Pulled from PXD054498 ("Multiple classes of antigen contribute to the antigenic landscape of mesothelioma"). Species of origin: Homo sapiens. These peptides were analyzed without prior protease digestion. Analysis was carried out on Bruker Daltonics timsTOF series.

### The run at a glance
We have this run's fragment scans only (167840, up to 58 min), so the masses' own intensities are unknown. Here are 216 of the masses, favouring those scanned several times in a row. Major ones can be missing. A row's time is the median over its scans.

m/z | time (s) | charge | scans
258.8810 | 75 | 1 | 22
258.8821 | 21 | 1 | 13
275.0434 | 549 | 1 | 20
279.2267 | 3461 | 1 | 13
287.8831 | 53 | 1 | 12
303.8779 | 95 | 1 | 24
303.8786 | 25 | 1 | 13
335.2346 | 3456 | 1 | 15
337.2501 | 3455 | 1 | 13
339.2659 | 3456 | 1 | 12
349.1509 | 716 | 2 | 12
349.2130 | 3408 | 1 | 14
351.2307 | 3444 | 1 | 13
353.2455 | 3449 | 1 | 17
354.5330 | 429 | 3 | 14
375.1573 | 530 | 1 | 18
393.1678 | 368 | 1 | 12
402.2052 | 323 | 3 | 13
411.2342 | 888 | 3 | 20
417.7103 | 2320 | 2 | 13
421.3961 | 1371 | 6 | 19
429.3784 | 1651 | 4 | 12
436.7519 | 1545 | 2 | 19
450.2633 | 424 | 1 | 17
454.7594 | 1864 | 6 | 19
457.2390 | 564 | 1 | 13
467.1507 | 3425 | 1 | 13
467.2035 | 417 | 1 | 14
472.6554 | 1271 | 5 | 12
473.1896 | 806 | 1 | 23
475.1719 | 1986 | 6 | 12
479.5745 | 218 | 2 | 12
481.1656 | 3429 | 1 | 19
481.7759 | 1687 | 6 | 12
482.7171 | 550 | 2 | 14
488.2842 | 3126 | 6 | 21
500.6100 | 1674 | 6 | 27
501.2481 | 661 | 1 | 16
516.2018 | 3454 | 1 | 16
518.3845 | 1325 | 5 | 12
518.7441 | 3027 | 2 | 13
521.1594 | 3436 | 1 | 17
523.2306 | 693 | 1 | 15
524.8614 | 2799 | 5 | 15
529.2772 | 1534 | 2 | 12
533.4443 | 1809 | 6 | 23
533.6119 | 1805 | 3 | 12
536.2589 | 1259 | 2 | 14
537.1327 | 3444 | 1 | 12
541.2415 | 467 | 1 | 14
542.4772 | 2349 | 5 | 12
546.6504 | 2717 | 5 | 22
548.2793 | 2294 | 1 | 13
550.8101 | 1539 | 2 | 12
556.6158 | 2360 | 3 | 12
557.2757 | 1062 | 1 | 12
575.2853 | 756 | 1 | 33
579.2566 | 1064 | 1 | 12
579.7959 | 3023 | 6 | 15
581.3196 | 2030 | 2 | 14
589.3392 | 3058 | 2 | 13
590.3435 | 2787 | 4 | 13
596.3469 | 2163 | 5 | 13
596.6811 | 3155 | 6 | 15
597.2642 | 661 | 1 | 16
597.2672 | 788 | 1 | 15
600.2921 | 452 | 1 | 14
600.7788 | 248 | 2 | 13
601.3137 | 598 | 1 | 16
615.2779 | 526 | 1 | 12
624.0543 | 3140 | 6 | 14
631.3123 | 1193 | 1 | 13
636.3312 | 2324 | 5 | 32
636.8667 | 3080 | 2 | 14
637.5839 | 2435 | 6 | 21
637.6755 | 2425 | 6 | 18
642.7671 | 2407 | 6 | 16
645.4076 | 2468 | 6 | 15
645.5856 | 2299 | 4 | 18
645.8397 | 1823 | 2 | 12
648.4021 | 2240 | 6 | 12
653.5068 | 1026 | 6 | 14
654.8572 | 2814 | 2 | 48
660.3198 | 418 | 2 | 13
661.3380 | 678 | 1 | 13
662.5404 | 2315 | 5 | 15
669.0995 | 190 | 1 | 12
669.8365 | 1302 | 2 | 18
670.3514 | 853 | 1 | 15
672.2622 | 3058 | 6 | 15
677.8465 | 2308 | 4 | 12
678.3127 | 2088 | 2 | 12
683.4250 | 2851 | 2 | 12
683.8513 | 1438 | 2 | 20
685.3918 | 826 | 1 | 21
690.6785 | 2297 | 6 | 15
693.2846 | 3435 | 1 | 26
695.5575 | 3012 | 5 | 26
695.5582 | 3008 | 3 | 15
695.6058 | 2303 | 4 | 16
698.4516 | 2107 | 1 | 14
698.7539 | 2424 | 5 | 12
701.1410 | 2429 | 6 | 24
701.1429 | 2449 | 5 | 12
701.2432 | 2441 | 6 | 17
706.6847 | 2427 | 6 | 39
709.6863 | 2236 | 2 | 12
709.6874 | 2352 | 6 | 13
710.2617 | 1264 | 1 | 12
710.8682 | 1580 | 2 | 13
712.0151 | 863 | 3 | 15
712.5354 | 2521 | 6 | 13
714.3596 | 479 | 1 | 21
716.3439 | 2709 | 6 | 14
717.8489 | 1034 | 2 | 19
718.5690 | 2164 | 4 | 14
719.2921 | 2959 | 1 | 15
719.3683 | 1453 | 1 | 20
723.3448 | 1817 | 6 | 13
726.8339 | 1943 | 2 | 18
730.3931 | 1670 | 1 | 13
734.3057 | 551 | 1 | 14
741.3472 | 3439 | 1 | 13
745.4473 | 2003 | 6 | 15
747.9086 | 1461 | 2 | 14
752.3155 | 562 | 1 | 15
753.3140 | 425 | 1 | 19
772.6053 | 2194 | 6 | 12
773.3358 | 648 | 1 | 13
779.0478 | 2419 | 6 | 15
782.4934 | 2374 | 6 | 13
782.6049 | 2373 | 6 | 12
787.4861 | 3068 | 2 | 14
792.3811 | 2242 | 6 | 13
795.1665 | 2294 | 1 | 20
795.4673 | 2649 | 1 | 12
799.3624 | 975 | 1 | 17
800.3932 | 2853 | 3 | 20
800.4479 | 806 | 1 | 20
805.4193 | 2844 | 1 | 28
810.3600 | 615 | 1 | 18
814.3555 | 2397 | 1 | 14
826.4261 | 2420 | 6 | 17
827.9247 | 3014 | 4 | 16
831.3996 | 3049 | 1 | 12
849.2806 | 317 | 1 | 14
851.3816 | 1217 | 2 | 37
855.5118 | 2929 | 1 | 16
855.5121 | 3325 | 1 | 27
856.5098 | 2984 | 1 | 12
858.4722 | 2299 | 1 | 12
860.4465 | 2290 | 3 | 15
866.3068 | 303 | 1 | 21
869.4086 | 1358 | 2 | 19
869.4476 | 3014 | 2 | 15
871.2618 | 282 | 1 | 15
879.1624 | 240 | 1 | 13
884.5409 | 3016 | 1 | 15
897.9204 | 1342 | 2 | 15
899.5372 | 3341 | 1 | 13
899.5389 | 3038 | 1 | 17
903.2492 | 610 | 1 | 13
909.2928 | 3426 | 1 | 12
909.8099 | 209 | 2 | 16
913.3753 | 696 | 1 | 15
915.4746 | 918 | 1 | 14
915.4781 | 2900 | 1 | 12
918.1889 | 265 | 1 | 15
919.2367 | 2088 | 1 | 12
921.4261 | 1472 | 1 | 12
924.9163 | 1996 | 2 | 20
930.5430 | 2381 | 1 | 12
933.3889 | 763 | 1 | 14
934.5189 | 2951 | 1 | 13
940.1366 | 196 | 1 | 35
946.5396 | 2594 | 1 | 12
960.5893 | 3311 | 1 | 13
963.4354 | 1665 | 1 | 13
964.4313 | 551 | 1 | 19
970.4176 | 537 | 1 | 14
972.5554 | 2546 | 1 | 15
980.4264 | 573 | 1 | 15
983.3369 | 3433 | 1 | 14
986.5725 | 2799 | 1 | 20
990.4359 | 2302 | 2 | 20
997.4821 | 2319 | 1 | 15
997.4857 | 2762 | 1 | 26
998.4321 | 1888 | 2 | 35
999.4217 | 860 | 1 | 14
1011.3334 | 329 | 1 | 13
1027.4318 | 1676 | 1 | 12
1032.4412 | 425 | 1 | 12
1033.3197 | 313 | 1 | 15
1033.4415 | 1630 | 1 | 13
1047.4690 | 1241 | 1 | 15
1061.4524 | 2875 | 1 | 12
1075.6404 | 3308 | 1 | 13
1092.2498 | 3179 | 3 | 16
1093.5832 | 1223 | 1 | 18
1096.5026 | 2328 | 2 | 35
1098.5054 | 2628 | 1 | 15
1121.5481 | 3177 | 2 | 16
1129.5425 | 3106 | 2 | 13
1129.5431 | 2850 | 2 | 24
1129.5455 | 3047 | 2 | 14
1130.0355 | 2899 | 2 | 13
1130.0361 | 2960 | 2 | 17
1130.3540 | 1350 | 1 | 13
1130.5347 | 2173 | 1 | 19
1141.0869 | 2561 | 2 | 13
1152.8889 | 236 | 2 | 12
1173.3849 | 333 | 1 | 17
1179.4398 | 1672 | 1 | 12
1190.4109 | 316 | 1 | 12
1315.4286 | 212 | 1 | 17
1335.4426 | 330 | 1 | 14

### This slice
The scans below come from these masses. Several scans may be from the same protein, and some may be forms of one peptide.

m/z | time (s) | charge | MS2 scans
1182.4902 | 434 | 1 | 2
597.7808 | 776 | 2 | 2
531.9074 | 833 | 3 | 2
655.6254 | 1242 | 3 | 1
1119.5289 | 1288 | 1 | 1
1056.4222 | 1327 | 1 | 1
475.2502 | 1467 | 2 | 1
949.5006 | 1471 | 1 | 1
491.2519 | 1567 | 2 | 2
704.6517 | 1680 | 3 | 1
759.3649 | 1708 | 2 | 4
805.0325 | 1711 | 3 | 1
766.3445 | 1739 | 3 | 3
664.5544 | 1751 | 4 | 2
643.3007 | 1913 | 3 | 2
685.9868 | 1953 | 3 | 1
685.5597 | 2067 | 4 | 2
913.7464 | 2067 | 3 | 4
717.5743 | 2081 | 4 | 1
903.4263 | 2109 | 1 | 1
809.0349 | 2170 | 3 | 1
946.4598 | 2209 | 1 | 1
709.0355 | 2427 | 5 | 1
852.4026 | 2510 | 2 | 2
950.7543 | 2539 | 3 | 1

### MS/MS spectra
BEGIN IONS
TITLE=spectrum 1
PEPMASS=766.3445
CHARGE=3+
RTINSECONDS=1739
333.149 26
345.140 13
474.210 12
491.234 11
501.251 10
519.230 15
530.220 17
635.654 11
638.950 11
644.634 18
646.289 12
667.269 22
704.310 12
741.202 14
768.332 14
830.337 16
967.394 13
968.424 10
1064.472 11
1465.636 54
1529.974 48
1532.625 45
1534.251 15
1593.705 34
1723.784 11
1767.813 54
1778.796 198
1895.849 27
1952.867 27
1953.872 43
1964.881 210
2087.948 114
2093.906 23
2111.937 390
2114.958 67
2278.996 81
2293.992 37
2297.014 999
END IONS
Explained peaks: b3 333.15 | y2 345.14 | a4 491.23 | b4 519.23 | y4 530.22 | y5 667.27 | b6 704.31 | y6 830.34 | y7 967.39 | b16-17^2 968.42 | y11 1465.64 | y12 1593.71 | b14 1767.81 | y14 1778.80 | b15 1895.85 | b16 1952.87 | b16 13C 1953.87 | y15 1964.88 | y16-18 2093.91 | y16 2111.94 | parent 2297.01
Peptide: GQFWGQKPWSQHYHQGYY 99%

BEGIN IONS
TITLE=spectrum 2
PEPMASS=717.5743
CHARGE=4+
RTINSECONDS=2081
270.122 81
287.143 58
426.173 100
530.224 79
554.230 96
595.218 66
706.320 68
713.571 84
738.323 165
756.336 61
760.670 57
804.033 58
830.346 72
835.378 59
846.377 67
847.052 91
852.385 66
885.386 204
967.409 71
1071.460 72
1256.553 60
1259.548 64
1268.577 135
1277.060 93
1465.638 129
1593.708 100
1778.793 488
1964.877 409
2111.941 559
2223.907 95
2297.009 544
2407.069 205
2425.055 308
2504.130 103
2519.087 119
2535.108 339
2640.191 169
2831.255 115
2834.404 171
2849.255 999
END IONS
Against scan 1, the neutral mass is about 570.26 Da heavier. The peaks in common include scan 1's y4, y6, y7, y11, y12, y14, y15 and y16.
Explained peaks: a2 287.14 | b3-17 426.17 | y4 530.22 | b4-17 554.23 | b6-18 738.32 | b6 756.34 | y6 830.35 | y13-18^2 852.39 | b7-18 885.39 | y7 967.41 | b8-18 1071.46 | b10-18 1256.55 | y20-17^2 1268.58 | y20^2 1277.06 | y11 1465.64 | y12 1593.71 | y14 1778.79 | y15 1964.88 | y16 2111.94 | y18 2297.01 | y19-18 2407.07 | y19 2425.06 | y20-18 2535.11
Peptide: QWQQGQFWGQKPWSQHYHQGYY 99%

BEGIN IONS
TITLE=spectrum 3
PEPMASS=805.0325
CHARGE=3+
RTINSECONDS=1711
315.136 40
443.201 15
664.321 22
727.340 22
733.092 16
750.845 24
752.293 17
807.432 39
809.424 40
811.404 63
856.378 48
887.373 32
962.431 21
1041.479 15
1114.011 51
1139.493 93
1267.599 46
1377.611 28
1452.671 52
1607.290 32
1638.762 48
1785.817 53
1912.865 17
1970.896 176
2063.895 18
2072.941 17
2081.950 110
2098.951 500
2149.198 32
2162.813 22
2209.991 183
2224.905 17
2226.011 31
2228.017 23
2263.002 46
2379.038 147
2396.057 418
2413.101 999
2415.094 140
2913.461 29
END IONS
Explained peaks: b3 443.20 | y17-17^2 1041.48 | y18^2 1114.01 | y9 1139.49 | y10 1267.60 | y12 1452.67 | y13 1638.76 | y14 1785.82 | y16 1970.90 | b16 2072.94 | y17-17 2081.95 | y17 2098.95 | b17 2209.99 | parent 2413.10
Peptide: WQQGQFWGQKPWSQHYHQG 99%

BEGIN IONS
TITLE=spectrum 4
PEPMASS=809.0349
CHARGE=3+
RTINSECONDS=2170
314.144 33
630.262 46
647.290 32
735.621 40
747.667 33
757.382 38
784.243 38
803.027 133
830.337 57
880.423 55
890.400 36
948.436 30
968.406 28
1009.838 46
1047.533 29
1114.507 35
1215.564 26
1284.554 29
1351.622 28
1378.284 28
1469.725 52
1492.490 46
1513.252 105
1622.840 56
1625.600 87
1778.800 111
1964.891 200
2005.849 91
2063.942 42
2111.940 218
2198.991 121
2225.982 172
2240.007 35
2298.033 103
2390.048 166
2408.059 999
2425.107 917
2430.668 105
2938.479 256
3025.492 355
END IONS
Relative to scan 1, the neutral mass is about 128.07 Da heavier. Recurring here: scan 1's y6, y14, y15 and y16. Moved by the same mass: that scan's b4 to 647.29 (b5 here).
Explained peaks: b3 314.14 | b5-17 630.26 | b5 647.29 | parent-18^3 803.03 | y6 830.34 | b15^2 948.44 | y14 1778.80 | y15 1964.89 | b17-17 2063.94 | y16 2111.94 | b18-18 2225.98 | y17 2240.01 | parent 2425.11
Peptide: QGQFWGQKPWSQHYHQGYY 90%

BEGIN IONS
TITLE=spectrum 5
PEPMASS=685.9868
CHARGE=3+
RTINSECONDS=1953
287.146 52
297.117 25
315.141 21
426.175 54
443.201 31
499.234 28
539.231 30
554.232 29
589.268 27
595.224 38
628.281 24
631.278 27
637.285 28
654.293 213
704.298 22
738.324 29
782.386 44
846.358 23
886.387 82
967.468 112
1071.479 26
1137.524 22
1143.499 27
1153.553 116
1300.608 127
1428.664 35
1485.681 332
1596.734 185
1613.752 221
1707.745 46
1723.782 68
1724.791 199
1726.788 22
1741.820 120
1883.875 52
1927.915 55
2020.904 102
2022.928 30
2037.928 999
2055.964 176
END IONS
Against scan 2, the neutral mass is about 811.33 Da lighter. Shifted by that mass: that scan's y11 to 654.29 (y5 here), y12 to 782.39 (y6 here), y14 to 967.47 (y8 here), y15 to 1153.55 (y9 here), y16 to 1300.61 (y10 here).
Explained peaks: a2 287.15 | b2 315.14 | b3-17 426.18 | b3 443.20 | internal-PWSQ 499.23 | y4-18 539.23 | b4-17 554.23 | b5 628.28 | y5-17 637.29 | y5 654.29 | b6-18 738.32 | y6 782.39 | b7-17 886.39 | y8 967.47 | b8-18 1071.48 | y9 1153.55 | y10 1300.61 | y11 1428.66 | y12 1485.68 | y13-17 1596.73 | y13 1613.75 | y14-18 1723.78 | y14-17 1724.79 | y14 1741.82 | b15-17 1883.88 | y15 1927.92 | parent 2055.96
Peptide: QWQQGQFWGQKPWSQH 99%

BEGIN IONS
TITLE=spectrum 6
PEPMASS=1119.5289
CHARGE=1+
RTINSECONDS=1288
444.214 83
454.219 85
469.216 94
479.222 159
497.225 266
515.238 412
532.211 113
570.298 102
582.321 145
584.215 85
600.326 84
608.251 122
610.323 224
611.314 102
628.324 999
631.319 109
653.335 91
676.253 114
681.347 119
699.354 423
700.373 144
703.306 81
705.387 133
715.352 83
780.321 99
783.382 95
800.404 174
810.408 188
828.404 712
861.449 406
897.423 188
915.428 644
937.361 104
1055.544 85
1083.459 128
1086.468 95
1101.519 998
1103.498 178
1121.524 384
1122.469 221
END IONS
Explained peaks: b4 444.21 | b5-18 497.23 | b5 515.24 | a6 600.33 | b6-18 610.32 | b6-17 611.31 | b6 628.32 | b7-18 681.35 | b7 699.35 | a8 800.40 | b8-18 810.41 | b8 828.40 | y8 861.45 | b9-18 897.42 | b9 915.43 | parent-18 1101.52
Peptide: EEGKALAESW 99%

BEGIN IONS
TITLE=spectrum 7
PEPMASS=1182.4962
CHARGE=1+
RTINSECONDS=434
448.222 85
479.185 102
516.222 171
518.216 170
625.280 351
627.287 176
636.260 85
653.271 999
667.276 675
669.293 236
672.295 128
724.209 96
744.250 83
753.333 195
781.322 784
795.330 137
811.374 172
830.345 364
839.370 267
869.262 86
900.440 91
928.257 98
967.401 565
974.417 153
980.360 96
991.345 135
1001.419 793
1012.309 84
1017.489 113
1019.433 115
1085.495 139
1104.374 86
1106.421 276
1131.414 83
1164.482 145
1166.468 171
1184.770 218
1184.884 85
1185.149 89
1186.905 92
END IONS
Relative to scan 1, the neutral mass is about 1114.52 Da lighter. Shared peaks include scan 1's y5, y6 and y7. Moved by the same mass: scan 1's b15 to 781.32 (b6 here).
Explained peaks: b4 516.22 | a5 625.28 | b5-17 636.26 | b5 653.27 | y5 667.28 | a6 753.33 | b6 781.32 | y6 830.35 | y7 967.40 | b8 1001.42 | parent-18 1164.48
Peptide: SQHYHQGYY 99%

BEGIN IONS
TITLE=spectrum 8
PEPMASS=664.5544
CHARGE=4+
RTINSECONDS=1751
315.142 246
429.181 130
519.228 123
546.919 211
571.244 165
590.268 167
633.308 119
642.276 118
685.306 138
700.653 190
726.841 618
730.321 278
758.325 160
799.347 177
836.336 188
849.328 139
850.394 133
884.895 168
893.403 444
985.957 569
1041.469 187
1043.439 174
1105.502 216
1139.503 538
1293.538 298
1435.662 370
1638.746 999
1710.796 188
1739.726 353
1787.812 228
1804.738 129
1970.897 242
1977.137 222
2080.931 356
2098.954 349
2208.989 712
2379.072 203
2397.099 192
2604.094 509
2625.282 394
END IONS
Compared with scan 3, the neutral mass is about 242.11 Da heavier. Shared peaks include that scan's y9, y13, y16 and y17. Shifted by that mass: that scan's b3 to 685.31 (b5 here).
Explained peaks: internal-QW 315.14 | b3 429.18 | internal-GQFW 519.23 | y13^3 546.92 | b5 685.31 | y12^2 726.84 | internal-PWSQHY 799.35 | y14-17^2 884.90 | y14^2 893.40 | y16^2 985.96 | y17-17^2 1041.47 | y18-17^2 1105.50 | y9 1139.50 | y12-17 1435.66 | y13 1638.75 | y16 1970.90 | y17-18 2080.93 | y17 2098.95 | y18-18 2208.99
Peptide: NQWQQGQFWGQKPWSQHYHQG 90%

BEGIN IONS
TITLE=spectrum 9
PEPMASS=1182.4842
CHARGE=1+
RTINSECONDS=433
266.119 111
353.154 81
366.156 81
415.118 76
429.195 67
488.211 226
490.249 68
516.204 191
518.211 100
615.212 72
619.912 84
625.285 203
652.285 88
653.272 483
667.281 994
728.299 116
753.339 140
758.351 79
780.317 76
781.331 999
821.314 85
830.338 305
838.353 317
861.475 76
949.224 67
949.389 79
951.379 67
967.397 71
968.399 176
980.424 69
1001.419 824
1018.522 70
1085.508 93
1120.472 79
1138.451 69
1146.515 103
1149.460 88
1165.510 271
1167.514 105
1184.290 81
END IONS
The same precursor as scan 7 and at about the same time. Recurring here: scan 7's b5, b6, b8, y5, y6 and y7.
Explained peaks: internal-QH 266.12 | b3 353.15 | a5 625.29 | b5 653.27 | y5 667.28 | a6 753.34 | b6 781.33 | b7-17 821.31 | y6 830.34 | b7 838.35 | y7 967.40 | b8 1001.42
Peptide: SQHYHQGYY 99%

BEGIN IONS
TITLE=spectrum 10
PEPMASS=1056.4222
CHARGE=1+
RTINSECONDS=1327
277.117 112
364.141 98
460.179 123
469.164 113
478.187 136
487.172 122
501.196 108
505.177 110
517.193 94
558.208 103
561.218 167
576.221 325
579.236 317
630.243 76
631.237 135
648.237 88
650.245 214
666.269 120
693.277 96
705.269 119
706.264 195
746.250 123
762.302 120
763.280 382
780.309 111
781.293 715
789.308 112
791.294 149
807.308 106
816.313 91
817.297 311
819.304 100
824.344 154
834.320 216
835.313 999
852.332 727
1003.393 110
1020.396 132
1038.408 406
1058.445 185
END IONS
Explained peaks: b2 277.12 | b3 364.14 | b4-18 460.18 | b4 478.19 | b5-18 561.22 | b5 579.24 | b6 666.27 | y6 693.28 | y7-18 762.30 | b7-18 763.28 | y7 780.31 | b7 781.29 | a8 824.34 | b8-18 834.32 | b8-17 835.31 | b8 852.33 | parent-18 1038.41
Peptide: FESNTSDAW 99%

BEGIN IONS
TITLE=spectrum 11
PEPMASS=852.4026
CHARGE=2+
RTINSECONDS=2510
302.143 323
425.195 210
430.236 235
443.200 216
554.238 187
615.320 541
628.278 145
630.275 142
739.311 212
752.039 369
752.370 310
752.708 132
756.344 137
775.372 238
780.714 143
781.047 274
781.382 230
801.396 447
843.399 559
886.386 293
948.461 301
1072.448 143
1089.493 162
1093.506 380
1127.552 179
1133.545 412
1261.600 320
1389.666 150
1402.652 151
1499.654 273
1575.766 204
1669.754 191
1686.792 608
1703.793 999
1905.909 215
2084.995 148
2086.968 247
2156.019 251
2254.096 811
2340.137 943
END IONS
Compared with scan 5, the neutral mass is about 352.15 Da lighter. Shared peaks include that scan's b3 and b5. Shifted by that mass: scan 5's y5 to 302.14 (y2 here), y6 to 430.24 (y3 here), y8 to 615.32 (y5 here), y9 to 801.40 (y6 here), y10 to 948.46 (y7 here).
Explained peaks: y2 302.14 | b3-18 425.20 | y3 430.24 | b3 443.20 | b4-17 554.24 | y5 615.32 | b5 628.28 | b6-17 739.31 | b6 756.34 | y6 801.40 | parent-18^2 843.40 | b7-17 886.39 | y7 948.46 | b8-17 1072.45 | b8 1089.49 | y9 1133.55 | y10 1261.60 | y11 1389.67 | b11 1402.65 | parent 1703.79
Peptide: QWQQGQFWGQKPW 99%

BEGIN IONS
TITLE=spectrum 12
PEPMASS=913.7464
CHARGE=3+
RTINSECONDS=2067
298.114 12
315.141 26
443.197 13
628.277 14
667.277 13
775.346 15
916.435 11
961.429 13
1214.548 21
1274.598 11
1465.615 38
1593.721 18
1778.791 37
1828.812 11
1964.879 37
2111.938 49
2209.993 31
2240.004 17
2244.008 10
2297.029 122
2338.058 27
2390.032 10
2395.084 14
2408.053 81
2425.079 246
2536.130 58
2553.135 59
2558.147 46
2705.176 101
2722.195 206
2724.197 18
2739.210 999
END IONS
Compared with scan 2, the neutral mass is about 128.05 Da lighter. Recurring here: scan 2's y11, y12, y14, y15, y16, y18 and y19. Moved by the same mass: that scan's b6 to 628.28 (b5 here).
Explained peaks: b2-17 298.11 | b2 315.14 | b3 443.20 | b5 628.28 | y5 667.28 | b6 775.35 | b7 961.43 | b10 1274.60 | y11 1465.62 | y12 1593.72 | y14 1778.79 | y15 1964.88 | y16 2111.94 | b17 2209.99 | y17 2240.00 | y18 2297.03 | b18 2338.06 | b19 2395.08 | y19-17 2408.05 | y19 2425.08 | y20-17 2536.13 | y20 2553.14 | b20 2558.15 | parent 2739.21
Peptide: WQQGQFWGQKPWSQHYHQGYY 99%

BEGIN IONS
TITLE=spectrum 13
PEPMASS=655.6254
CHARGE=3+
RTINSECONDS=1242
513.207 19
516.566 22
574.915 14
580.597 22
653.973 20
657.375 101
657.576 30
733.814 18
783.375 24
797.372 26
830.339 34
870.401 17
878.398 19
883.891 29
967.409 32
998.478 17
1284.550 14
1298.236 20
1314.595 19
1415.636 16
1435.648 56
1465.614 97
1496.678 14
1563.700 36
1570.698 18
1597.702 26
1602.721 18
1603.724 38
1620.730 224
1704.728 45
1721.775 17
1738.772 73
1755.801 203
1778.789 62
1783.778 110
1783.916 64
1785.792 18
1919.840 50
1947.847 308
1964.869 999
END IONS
Against scan 1, this peptide measures about 332.16 Da lighter. Recurring here: that scan's y6, y7, y11 and y14. Shifted by that mass: scan 1's b14 to 1435.65 (b11 here), b15 to 1563.70 (b12 here), b16 to 1620.73 (b13 here).
Explained peaks: y4-17 513.21 | b6 783.38 | y12^2 797.37 | y6 830.34 | b7 870.40 | b14-17^2 883.89 | y7 967.41 | b8 998.48 | b11 1435.65 | y11 1465.61 | b12 1563.70 | b13-18 1602.72 | b13-17 1603.72 | b13 1620.73 | y13-17 1704.73 | y13 1721.78 | a14 1755.80 | y14 1778.79 | b14 1783.78 | parent 1964.87
Peptide: WGQKPWSQHYHQGYY 99%

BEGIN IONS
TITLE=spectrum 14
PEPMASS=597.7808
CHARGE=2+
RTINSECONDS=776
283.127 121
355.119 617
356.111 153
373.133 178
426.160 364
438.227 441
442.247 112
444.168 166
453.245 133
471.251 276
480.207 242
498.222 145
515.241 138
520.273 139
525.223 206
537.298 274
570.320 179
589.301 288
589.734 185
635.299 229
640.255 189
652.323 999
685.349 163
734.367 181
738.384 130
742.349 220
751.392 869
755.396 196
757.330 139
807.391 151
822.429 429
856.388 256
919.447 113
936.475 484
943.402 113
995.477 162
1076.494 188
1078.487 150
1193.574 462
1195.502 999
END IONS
Explained peaks: b3-18 355.12 | b3 373.13 | b4-18 426.16 | y3 438.23 | b4 444.17 | internal-DVKQ 471.25 | y4-17 520.27 | b5-18 525.22 | y4 537.30 | y5-17 635.30 | b6-18 640.26 | y5 652.32 | y6-17 734.37 | y6 751.39 | b7 757.33 | y7 822.43 | y8-17 919.45 | y8 936.48 | b9-18 995.48
Peptide: EENAVDVKQY 99%

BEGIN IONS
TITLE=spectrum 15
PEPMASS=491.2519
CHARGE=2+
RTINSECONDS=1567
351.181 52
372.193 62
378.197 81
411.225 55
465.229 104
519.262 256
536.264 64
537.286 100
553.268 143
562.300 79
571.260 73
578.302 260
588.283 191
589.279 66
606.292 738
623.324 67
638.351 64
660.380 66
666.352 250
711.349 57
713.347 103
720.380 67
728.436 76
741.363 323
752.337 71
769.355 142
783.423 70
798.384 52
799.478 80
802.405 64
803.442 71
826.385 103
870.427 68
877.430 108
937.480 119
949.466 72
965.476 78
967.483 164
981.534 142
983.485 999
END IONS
Explained peaks: b5-18 588.28 | y6-17 589.28 | b5 606.29 | b7 720.38 | y7-17 752.34 | y7 769.36
Peptide: LVYTEGGSR 90%

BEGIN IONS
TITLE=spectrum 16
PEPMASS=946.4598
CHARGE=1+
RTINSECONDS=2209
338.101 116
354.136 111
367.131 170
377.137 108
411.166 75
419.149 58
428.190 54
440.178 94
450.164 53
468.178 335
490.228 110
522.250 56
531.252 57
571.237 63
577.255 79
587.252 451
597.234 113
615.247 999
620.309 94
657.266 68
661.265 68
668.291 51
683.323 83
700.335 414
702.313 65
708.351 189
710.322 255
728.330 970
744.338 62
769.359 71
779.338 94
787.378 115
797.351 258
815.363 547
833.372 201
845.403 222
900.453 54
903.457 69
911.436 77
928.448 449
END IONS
Explained peaks: b3 354.14 | internal-HDGG 367.13 | internal-DGGF 377.14 | b4 411.17 | a5 440.18 | b5-18 450.16 | b5 468.18 | a6 587.25 | b6-18 597.23 | b6 615.25 | a7 700.34 | y7 708.35 | b7-18 710.32 | b7 728.33 | a8 787.38 | b8-18 797.35 | b8 815.36 | y8 845.40 | parent-18 928.45
Peptide: THDGGFLSL 99%

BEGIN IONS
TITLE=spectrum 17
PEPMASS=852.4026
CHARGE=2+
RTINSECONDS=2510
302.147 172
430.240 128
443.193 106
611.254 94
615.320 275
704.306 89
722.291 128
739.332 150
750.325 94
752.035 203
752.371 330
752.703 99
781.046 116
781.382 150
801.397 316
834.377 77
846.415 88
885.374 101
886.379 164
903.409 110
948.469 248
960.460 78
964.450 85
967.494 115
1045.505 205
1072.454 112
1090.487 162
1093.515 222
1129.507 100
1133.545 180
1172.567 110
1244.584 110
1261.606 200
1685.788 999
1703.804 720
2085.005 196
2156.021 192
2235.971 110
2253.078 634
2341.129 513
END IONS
Same precursor as scan 11 and at about the same time. The peaks in common include scan 11's b3, y2, y3, y5, y6, y7, y9 and y10.
Explained peaks: y2 302.15 | y3 430.24 | b3 443.19 | b5-17 611.25 | y5 615.32 | y6 801.40 | b7-18 885.37 | b7-17 886.38 | b7 903.41 | y7 948.47 | b8-17 1072.45 | y9 1133.55 | y10-17 1244.58 | y10 1261.61 | parent 1703.80
Peptide: QWQQGQFWGQKPW 99%

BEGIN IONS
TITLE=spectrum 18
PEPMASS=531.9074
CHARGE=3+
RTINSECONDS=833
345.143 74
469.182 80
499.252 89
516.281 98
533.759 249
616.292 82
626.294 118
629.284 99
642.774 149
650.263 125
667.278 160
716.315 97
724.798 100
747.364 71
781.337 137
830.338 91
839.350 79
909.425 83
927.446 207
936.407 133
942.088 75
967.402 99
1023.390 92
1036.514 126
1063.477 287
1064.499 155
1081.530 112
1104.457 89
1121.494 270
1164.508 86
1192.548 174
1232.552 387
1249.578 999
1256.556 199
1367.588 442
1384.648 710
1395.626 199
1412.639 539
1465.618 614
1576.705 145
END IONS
Against scan 13, this peptide measures about 371.15 Da lighter. Shared peaks include scan 13's y6, y7 and y11. Moved by the same mass: that scan's b11 to 1064.50 (b8 here), b12 to 1192.55 (b9 here), b13 to 1249.58 (b10 here), b14 to 1412.64 (b11 here).
Explained peaks: y2 345.14 | b10-18^2 616.29 | y5-17 650.26 | y5 667.28 | y11-17^2 724.80 | b6-17 747.36 | y6 830.34 | b7-18 909.43 | b7 927.45 | y7 967.40 | a8 1036.51 | b8 1064.50 | b9 1192.55 | b10-17 1232.55 | b10 1249.58 | a11 1384.65 | b11-17 1395.63 | b11 1412.64 | y11 1465.62
Peptide: KPWSQHYHQGYY 99%

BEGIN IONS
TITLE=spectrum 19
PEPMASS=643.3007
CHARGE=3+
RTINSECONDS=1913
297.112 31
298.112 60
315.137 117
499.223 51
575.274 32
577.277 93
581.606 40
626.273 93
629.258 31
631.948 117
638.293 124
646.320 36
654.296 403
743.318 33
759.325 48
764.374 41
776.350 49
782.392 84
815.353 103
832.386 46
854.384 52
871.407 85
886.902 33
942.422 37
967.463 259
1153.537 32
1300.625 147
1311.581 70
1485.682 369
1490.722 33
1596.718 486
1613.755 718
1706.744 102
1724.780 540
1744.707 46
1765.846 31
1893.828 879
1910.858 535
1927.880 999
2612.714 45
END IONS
Relative to scan 5, the neutral mass is about 128.06 Da lighter. Shared peaks include that scan's y5, y6, y8, y9, y10, y12 and y13. Shifted by that mass: that scan's b3 to 315.14 (b2 here).
Explained peaks: b2-17 298.11 | b2 315.14 | internal-PWSQ 499.22 | y9^2 577.28 | y5 654.30 | y6-18 764.37 | y6 782.39 | y14^2 871.41 | b14^2 886.90 | y8 967.46 | y9 1153.54 | y10 1300.63 | y12 1485.68 | y13-17 1596.72 | y13 1613.76 | y14-17 1724.78 | parent 1927.88
Peptide: WQQGQFWGQKPWSQH 99%

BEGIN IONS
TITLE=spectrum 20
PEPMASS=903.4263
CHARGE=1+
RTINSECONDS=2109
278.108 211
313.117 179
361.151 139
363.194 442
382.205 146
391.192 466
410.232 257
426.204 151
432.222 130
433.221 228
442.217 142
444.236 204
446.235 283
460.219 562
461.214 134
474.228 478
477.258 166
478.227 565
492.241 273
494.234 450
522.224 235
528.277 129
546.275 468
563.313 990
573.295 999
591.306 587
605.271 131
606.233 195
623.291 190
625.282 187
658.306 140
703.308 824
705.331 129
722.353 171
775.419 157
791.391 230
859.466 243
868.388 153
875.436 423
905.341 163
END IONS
Explained peaks: internal-YGG 278.11 | y2 313.12 | internal-YGGL 391.19 | y3 426.20 | b5-18 460.22 | b5-18 13C 461.21 | b5 478.23 | a6 563.31 | b6-18 573.30 | b6 591.31 | y6 703.31 | b7 722.35
Peptide: TVYGGLMY 99%

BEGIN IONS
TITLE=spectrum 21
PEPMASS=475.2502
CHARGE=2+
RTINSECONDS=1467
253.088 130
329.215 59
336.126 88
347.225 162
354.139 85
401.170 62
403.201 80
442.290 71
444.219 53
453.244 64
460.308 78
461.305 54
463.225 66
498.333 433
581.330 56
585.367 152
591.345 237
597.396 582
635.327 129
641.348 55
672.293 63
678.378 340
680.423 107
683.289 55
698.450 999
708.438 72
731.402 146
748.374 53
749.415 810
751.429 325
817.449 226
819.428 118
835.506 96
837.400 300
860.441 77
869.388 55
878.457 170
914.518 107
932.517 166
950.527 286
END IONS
Explained peaks: y3-18 329.22 | y3 347.23 | internal-ASMI 403.20 | y4 460.31 | y5 591.35 | b7-18 672.29 | y6 678.38 | y7-18 731.40 | y7 749.42 | y8-18 860.44 | y8 878.46
Peptide: AEASMISKL 99%

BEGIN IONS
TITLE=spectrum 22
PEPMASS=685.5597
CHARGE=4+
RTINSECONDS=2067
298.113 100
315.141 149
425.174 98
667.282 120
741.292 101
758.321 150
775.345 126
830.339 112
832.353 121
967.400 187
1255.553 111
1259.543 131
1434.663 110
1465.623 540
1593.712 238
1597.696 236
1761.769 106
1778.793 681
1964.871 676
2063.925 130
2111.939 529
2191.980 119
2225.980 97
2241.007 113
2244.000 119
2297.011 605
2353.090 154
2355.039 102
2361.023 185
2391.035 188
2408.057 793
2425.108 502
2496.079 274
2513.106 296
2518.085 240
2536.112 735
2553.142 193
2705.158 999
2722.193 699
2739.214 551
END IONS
The same neutral mass as scan 12, in a different charge state and at about the same time. The peaks in common include that scan's y11, y12, y14, y15, y16, y18, y19 and y20.
Explained peaks: b2-17 298.11 | b2 315.14 | y5 667.28 | b6-17 758.32 | b6 775.35 | y6 830.34 | y7 967.40 | y11 1465.62 | y12 1593.71 | y14-17 1761.77 | y14 1778.79 | y15 1964.87 | y16 2111.94 | b17-18 2191.98 | y18 2297.01 | y19-17 2408.06 | y19 2425.11 | y20-17 2536.11 | y20 2553.14 | parent 2739.21
Peptide: WQQGQFWGQKPWSQHYHQGYY 99%

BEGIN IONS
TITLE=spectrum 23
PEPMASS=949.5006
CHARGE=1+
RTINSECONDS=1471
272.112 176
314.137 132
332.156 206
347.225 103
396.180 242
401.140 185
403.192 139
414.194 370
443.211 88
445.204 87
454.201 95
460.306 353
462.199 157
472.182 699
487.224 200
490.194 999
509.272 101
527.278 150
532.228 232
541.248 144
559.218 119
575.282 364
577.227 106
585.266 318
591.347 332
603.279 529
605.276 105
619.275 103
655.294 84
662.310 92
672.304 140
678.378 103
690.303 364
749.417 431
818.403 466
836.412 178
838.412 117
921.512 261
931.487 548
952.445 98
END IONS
The same neutral mass as scan 21, at another charge and at about the same time. Recurring here: that scan's y3, y4, y5, y6 and y7.
Explained peaks: internal-SMI 332.16 | y3 347.23 | internal-ASMI 403.19 | y4 460.31 | a5 462.20 | b5-18 472.18 | b5 490.19 | a6 575.28 | b6-18 585.27 | y5 591.35 | b6 603.28 | a7 662.31 | b7-18 672.30 | y6 678.38 | b7 690.30 | y7 749.42 | b8 818.40 | parent-18 931.49
Peptide: AEASMISKL 99%

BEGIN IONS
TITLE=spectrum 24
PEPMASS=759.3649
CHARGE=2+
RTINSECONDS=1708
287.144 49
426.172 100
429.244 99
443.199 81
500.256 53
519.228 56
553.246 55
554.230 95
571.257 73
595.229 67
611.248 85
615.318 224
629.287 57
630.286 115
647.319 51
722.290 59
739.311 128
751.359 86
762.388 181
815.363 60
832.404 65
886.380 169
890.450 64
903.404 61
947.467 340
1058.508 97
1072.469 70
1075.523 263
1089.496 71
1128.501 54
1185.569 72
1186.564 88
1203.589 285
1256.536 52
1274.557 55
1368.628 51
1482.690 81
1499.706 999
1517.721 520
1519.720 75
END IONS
Relative to scan 11, the neutral mass is about 186.08 Da lighter. Recurring here: scan 11's b3 and b8. Shifted by that mass: scan 11's y5 to 429.24 (y4 here), y6 to 615.32 (y5 here), y7 to 762.39 (y6 here), y9 to 947.47 (y8 here), y10 to 1075.52 (y9 here).
Explained peaks: a2 287.14 | b3-17 426.17 | y4 429.24 | b3 443.20 | internal-WGQK 500.26 | internal-GQFW 519.23 | b4-18 553.25 | b4-17 554.23 | b4 571.26 | b5-17 611.25 | y5 615.32 | b6-17 739.31 | y6 762.39 | b7-17 886.38 | y7 890.45 | b7 903.40 | y8 947.47 | y9-17 1058.51 | b8-17 1072.47 | y9 1075.52 | b8 1089.50 | b9-18 1128.50 | y10-17 1186.56 | y10 1203.59 | b10-18 1256.54 | b10 1274.56 | parent 1517.72
Peptide: QWQQGQFWGQKP 99%

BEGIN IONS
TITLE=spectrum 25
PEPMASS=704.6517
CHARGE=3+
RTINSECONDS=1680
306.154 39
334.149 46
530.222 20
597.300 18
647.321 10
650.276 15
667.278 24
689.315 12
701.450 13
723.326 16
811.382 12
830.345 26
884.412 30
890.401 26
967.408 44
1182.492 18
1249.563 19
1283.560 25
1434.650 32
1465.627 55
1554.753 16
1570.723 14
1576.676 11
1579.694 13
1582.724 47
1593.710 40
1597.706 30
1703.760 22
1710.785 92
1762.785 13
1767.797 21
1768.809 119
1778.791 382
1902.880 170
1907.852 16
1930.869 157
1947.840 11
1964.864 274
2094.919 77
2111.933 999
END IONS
Against scan 13, this peptide measures about 147.08 Da heavier. The peaks in common include that scan's y6, y7, y11 and y14. Moved by the same mass: that scan's b11 to 1582.72 (b12 here), b12 to 1710.79 (b13 here), b13 to 1767.80 (b14 here), b14 to 1930.87 (b15 here).
Explained peaks: a2 306.15 | b2 334.15 | y4 530.22 | b5 647.32 | y5 667.28 | b11^2 723.33 | y6 830.35 | b14^2 884.41 | y7 967.41 | y9 1182.49 | y11 1465.63 | y12-17 1576.68 | b12 1582.72 | y12 1593.71 | y13-18 1703.76 | b13 1710.79 | b14 1767.80 | y14 1778.79 | a15 1902.88 | b15 1930.87 | y15-17 1947.84 | y15 1964.86 | parent 2111.93
Peptide: FWGQKPWSQHYHQGYY 99%

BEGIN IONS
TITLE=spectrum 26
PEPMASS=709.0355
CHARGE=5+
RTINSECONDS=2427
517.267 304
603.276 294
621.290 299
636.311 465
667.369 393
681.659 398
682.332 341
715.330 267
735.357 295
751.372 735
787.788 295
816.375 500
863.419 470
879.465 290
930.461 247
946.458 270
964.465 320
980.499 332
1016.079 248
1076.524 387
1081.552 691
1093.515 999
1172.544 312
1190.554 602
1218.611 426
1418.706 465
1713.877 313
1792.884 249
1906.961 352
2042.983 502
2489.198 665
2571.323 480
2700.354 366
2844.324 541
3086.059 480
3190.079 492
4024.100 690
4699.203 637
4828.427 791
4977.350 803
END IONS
Explained peaks: -
Peptide: unidentified

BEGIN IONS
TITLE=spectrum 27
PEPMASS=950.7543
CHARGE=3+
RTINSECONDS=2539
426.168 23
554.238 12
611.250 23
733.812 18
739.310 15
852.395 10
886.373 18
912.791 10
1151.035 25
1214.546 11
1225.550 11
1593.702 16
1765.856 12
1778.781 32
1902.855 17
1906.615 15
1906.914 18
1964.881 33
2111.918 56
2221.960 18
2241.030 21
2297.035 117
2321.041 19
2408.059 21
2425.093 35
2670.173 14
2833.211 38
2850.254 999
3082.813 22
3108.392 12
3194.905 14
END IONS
Relative to scan 2, the neutral mass is about 17.03 Da lighter. Recurring here: scan 2's y12, y14, y15, y16, y18 and y19. Moved by the same mass: scan 2's b6 to 739.31.
Explained peaks: b3 426.17 | b4 554.24 | b5 611.25 | b6 739.31 | y13-18^2 852.40 | b7 886.37 | y12 1593.70 | y14 1778.78 | y15 1964.88 | y16 2111.92 | y17-18 2221.96 | y18 2297.04 | b18 2321.04 | y19-17 2408.06 | y19 2425.09 | parent 2850.25
Peptide: (-17.03)-QWQQGQFWGQKPWSQHYHQGYY 90%

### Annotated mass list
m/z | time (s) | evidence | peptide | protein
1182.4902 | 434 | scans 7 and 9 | SQHYHQGYY | HNRNPU
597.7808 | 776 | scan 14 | EENAVDVKQY | FNIP1
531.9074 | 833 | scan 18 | KPWSQHYHQGYY | HNRNPU
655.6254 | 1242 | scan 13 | WGQKPWSQHYHQGYY | HNRNPU
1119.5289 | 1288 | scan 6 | EEGKALAESW | RHEB
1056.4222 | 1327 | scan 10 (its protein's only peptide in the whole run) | FESNTSDAW | TBC1D22A (rests on one peptide)
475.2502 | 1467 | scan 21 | AEASMISKL | CUL1
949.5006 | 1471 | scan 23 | AEASMISKL | CUL1
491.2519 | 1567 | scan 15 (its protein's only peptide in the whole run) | LVYTEGGSR | ADGRV1 (rests on one peptide)
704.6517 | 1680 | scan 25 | FWGQKPWSQHYHQGYY | HNRNPU
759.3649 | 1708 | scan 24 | QWQQGQFWGQKP | HNRNPU
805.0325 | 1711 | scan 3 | WQQGQFWGQKPWSQHYHQG | HNRNPU
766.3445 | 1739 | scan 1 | GQFWGQKPWSQHYHQGYY | HNRNPU
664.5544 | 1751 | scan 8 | NQWQQGQFWGQKPWSQHYHQG | HNRNPU
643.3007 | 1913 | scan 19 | WQQGQFWGQKPWSQH | HNRNPU
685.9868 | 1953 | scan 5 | QWQQGQFWGQKPWSQH | HNRNPU
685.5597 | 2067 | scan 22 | WQQGQFWGQKPWSQHYHQGYY | HNRNPU
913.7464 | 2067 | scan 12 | WQQGQFWGQKPWSQHYHQGYY | HNRNPU
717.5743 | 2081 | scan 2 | QWQQGQFWGQKPWSQHYHQGYY | HNRNPU
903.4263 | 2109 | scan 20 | TVYGGLMY | KLHL9
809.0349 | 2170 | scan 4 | QGQFWGQKPWSQHYHQGYY | HNRNPU
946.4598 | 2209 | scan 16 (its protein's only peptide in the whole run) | THDGGFLSL | NBAS (rests on one peptide)
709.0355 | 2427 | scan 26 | not assigned | -
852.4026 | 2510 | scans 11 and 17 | QWQQGQFWGQKPW | HNRNPU
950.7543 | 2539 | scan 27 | (-17.03)-QWQQGQFWGQKPWSQHYHQGYY | HNRNPU

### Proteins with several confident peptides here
- Scans 1, 2, 3, 4, 5, 7, 8, 9, 11, 12, 13, 17, 18, 19, 22, 24, 25 and 27: 14 peptides of Heterogeneous nuclear ribonucleoprotein U (HNRNPU, Q00839). These scans cover residues 803-825 of its 825 residues.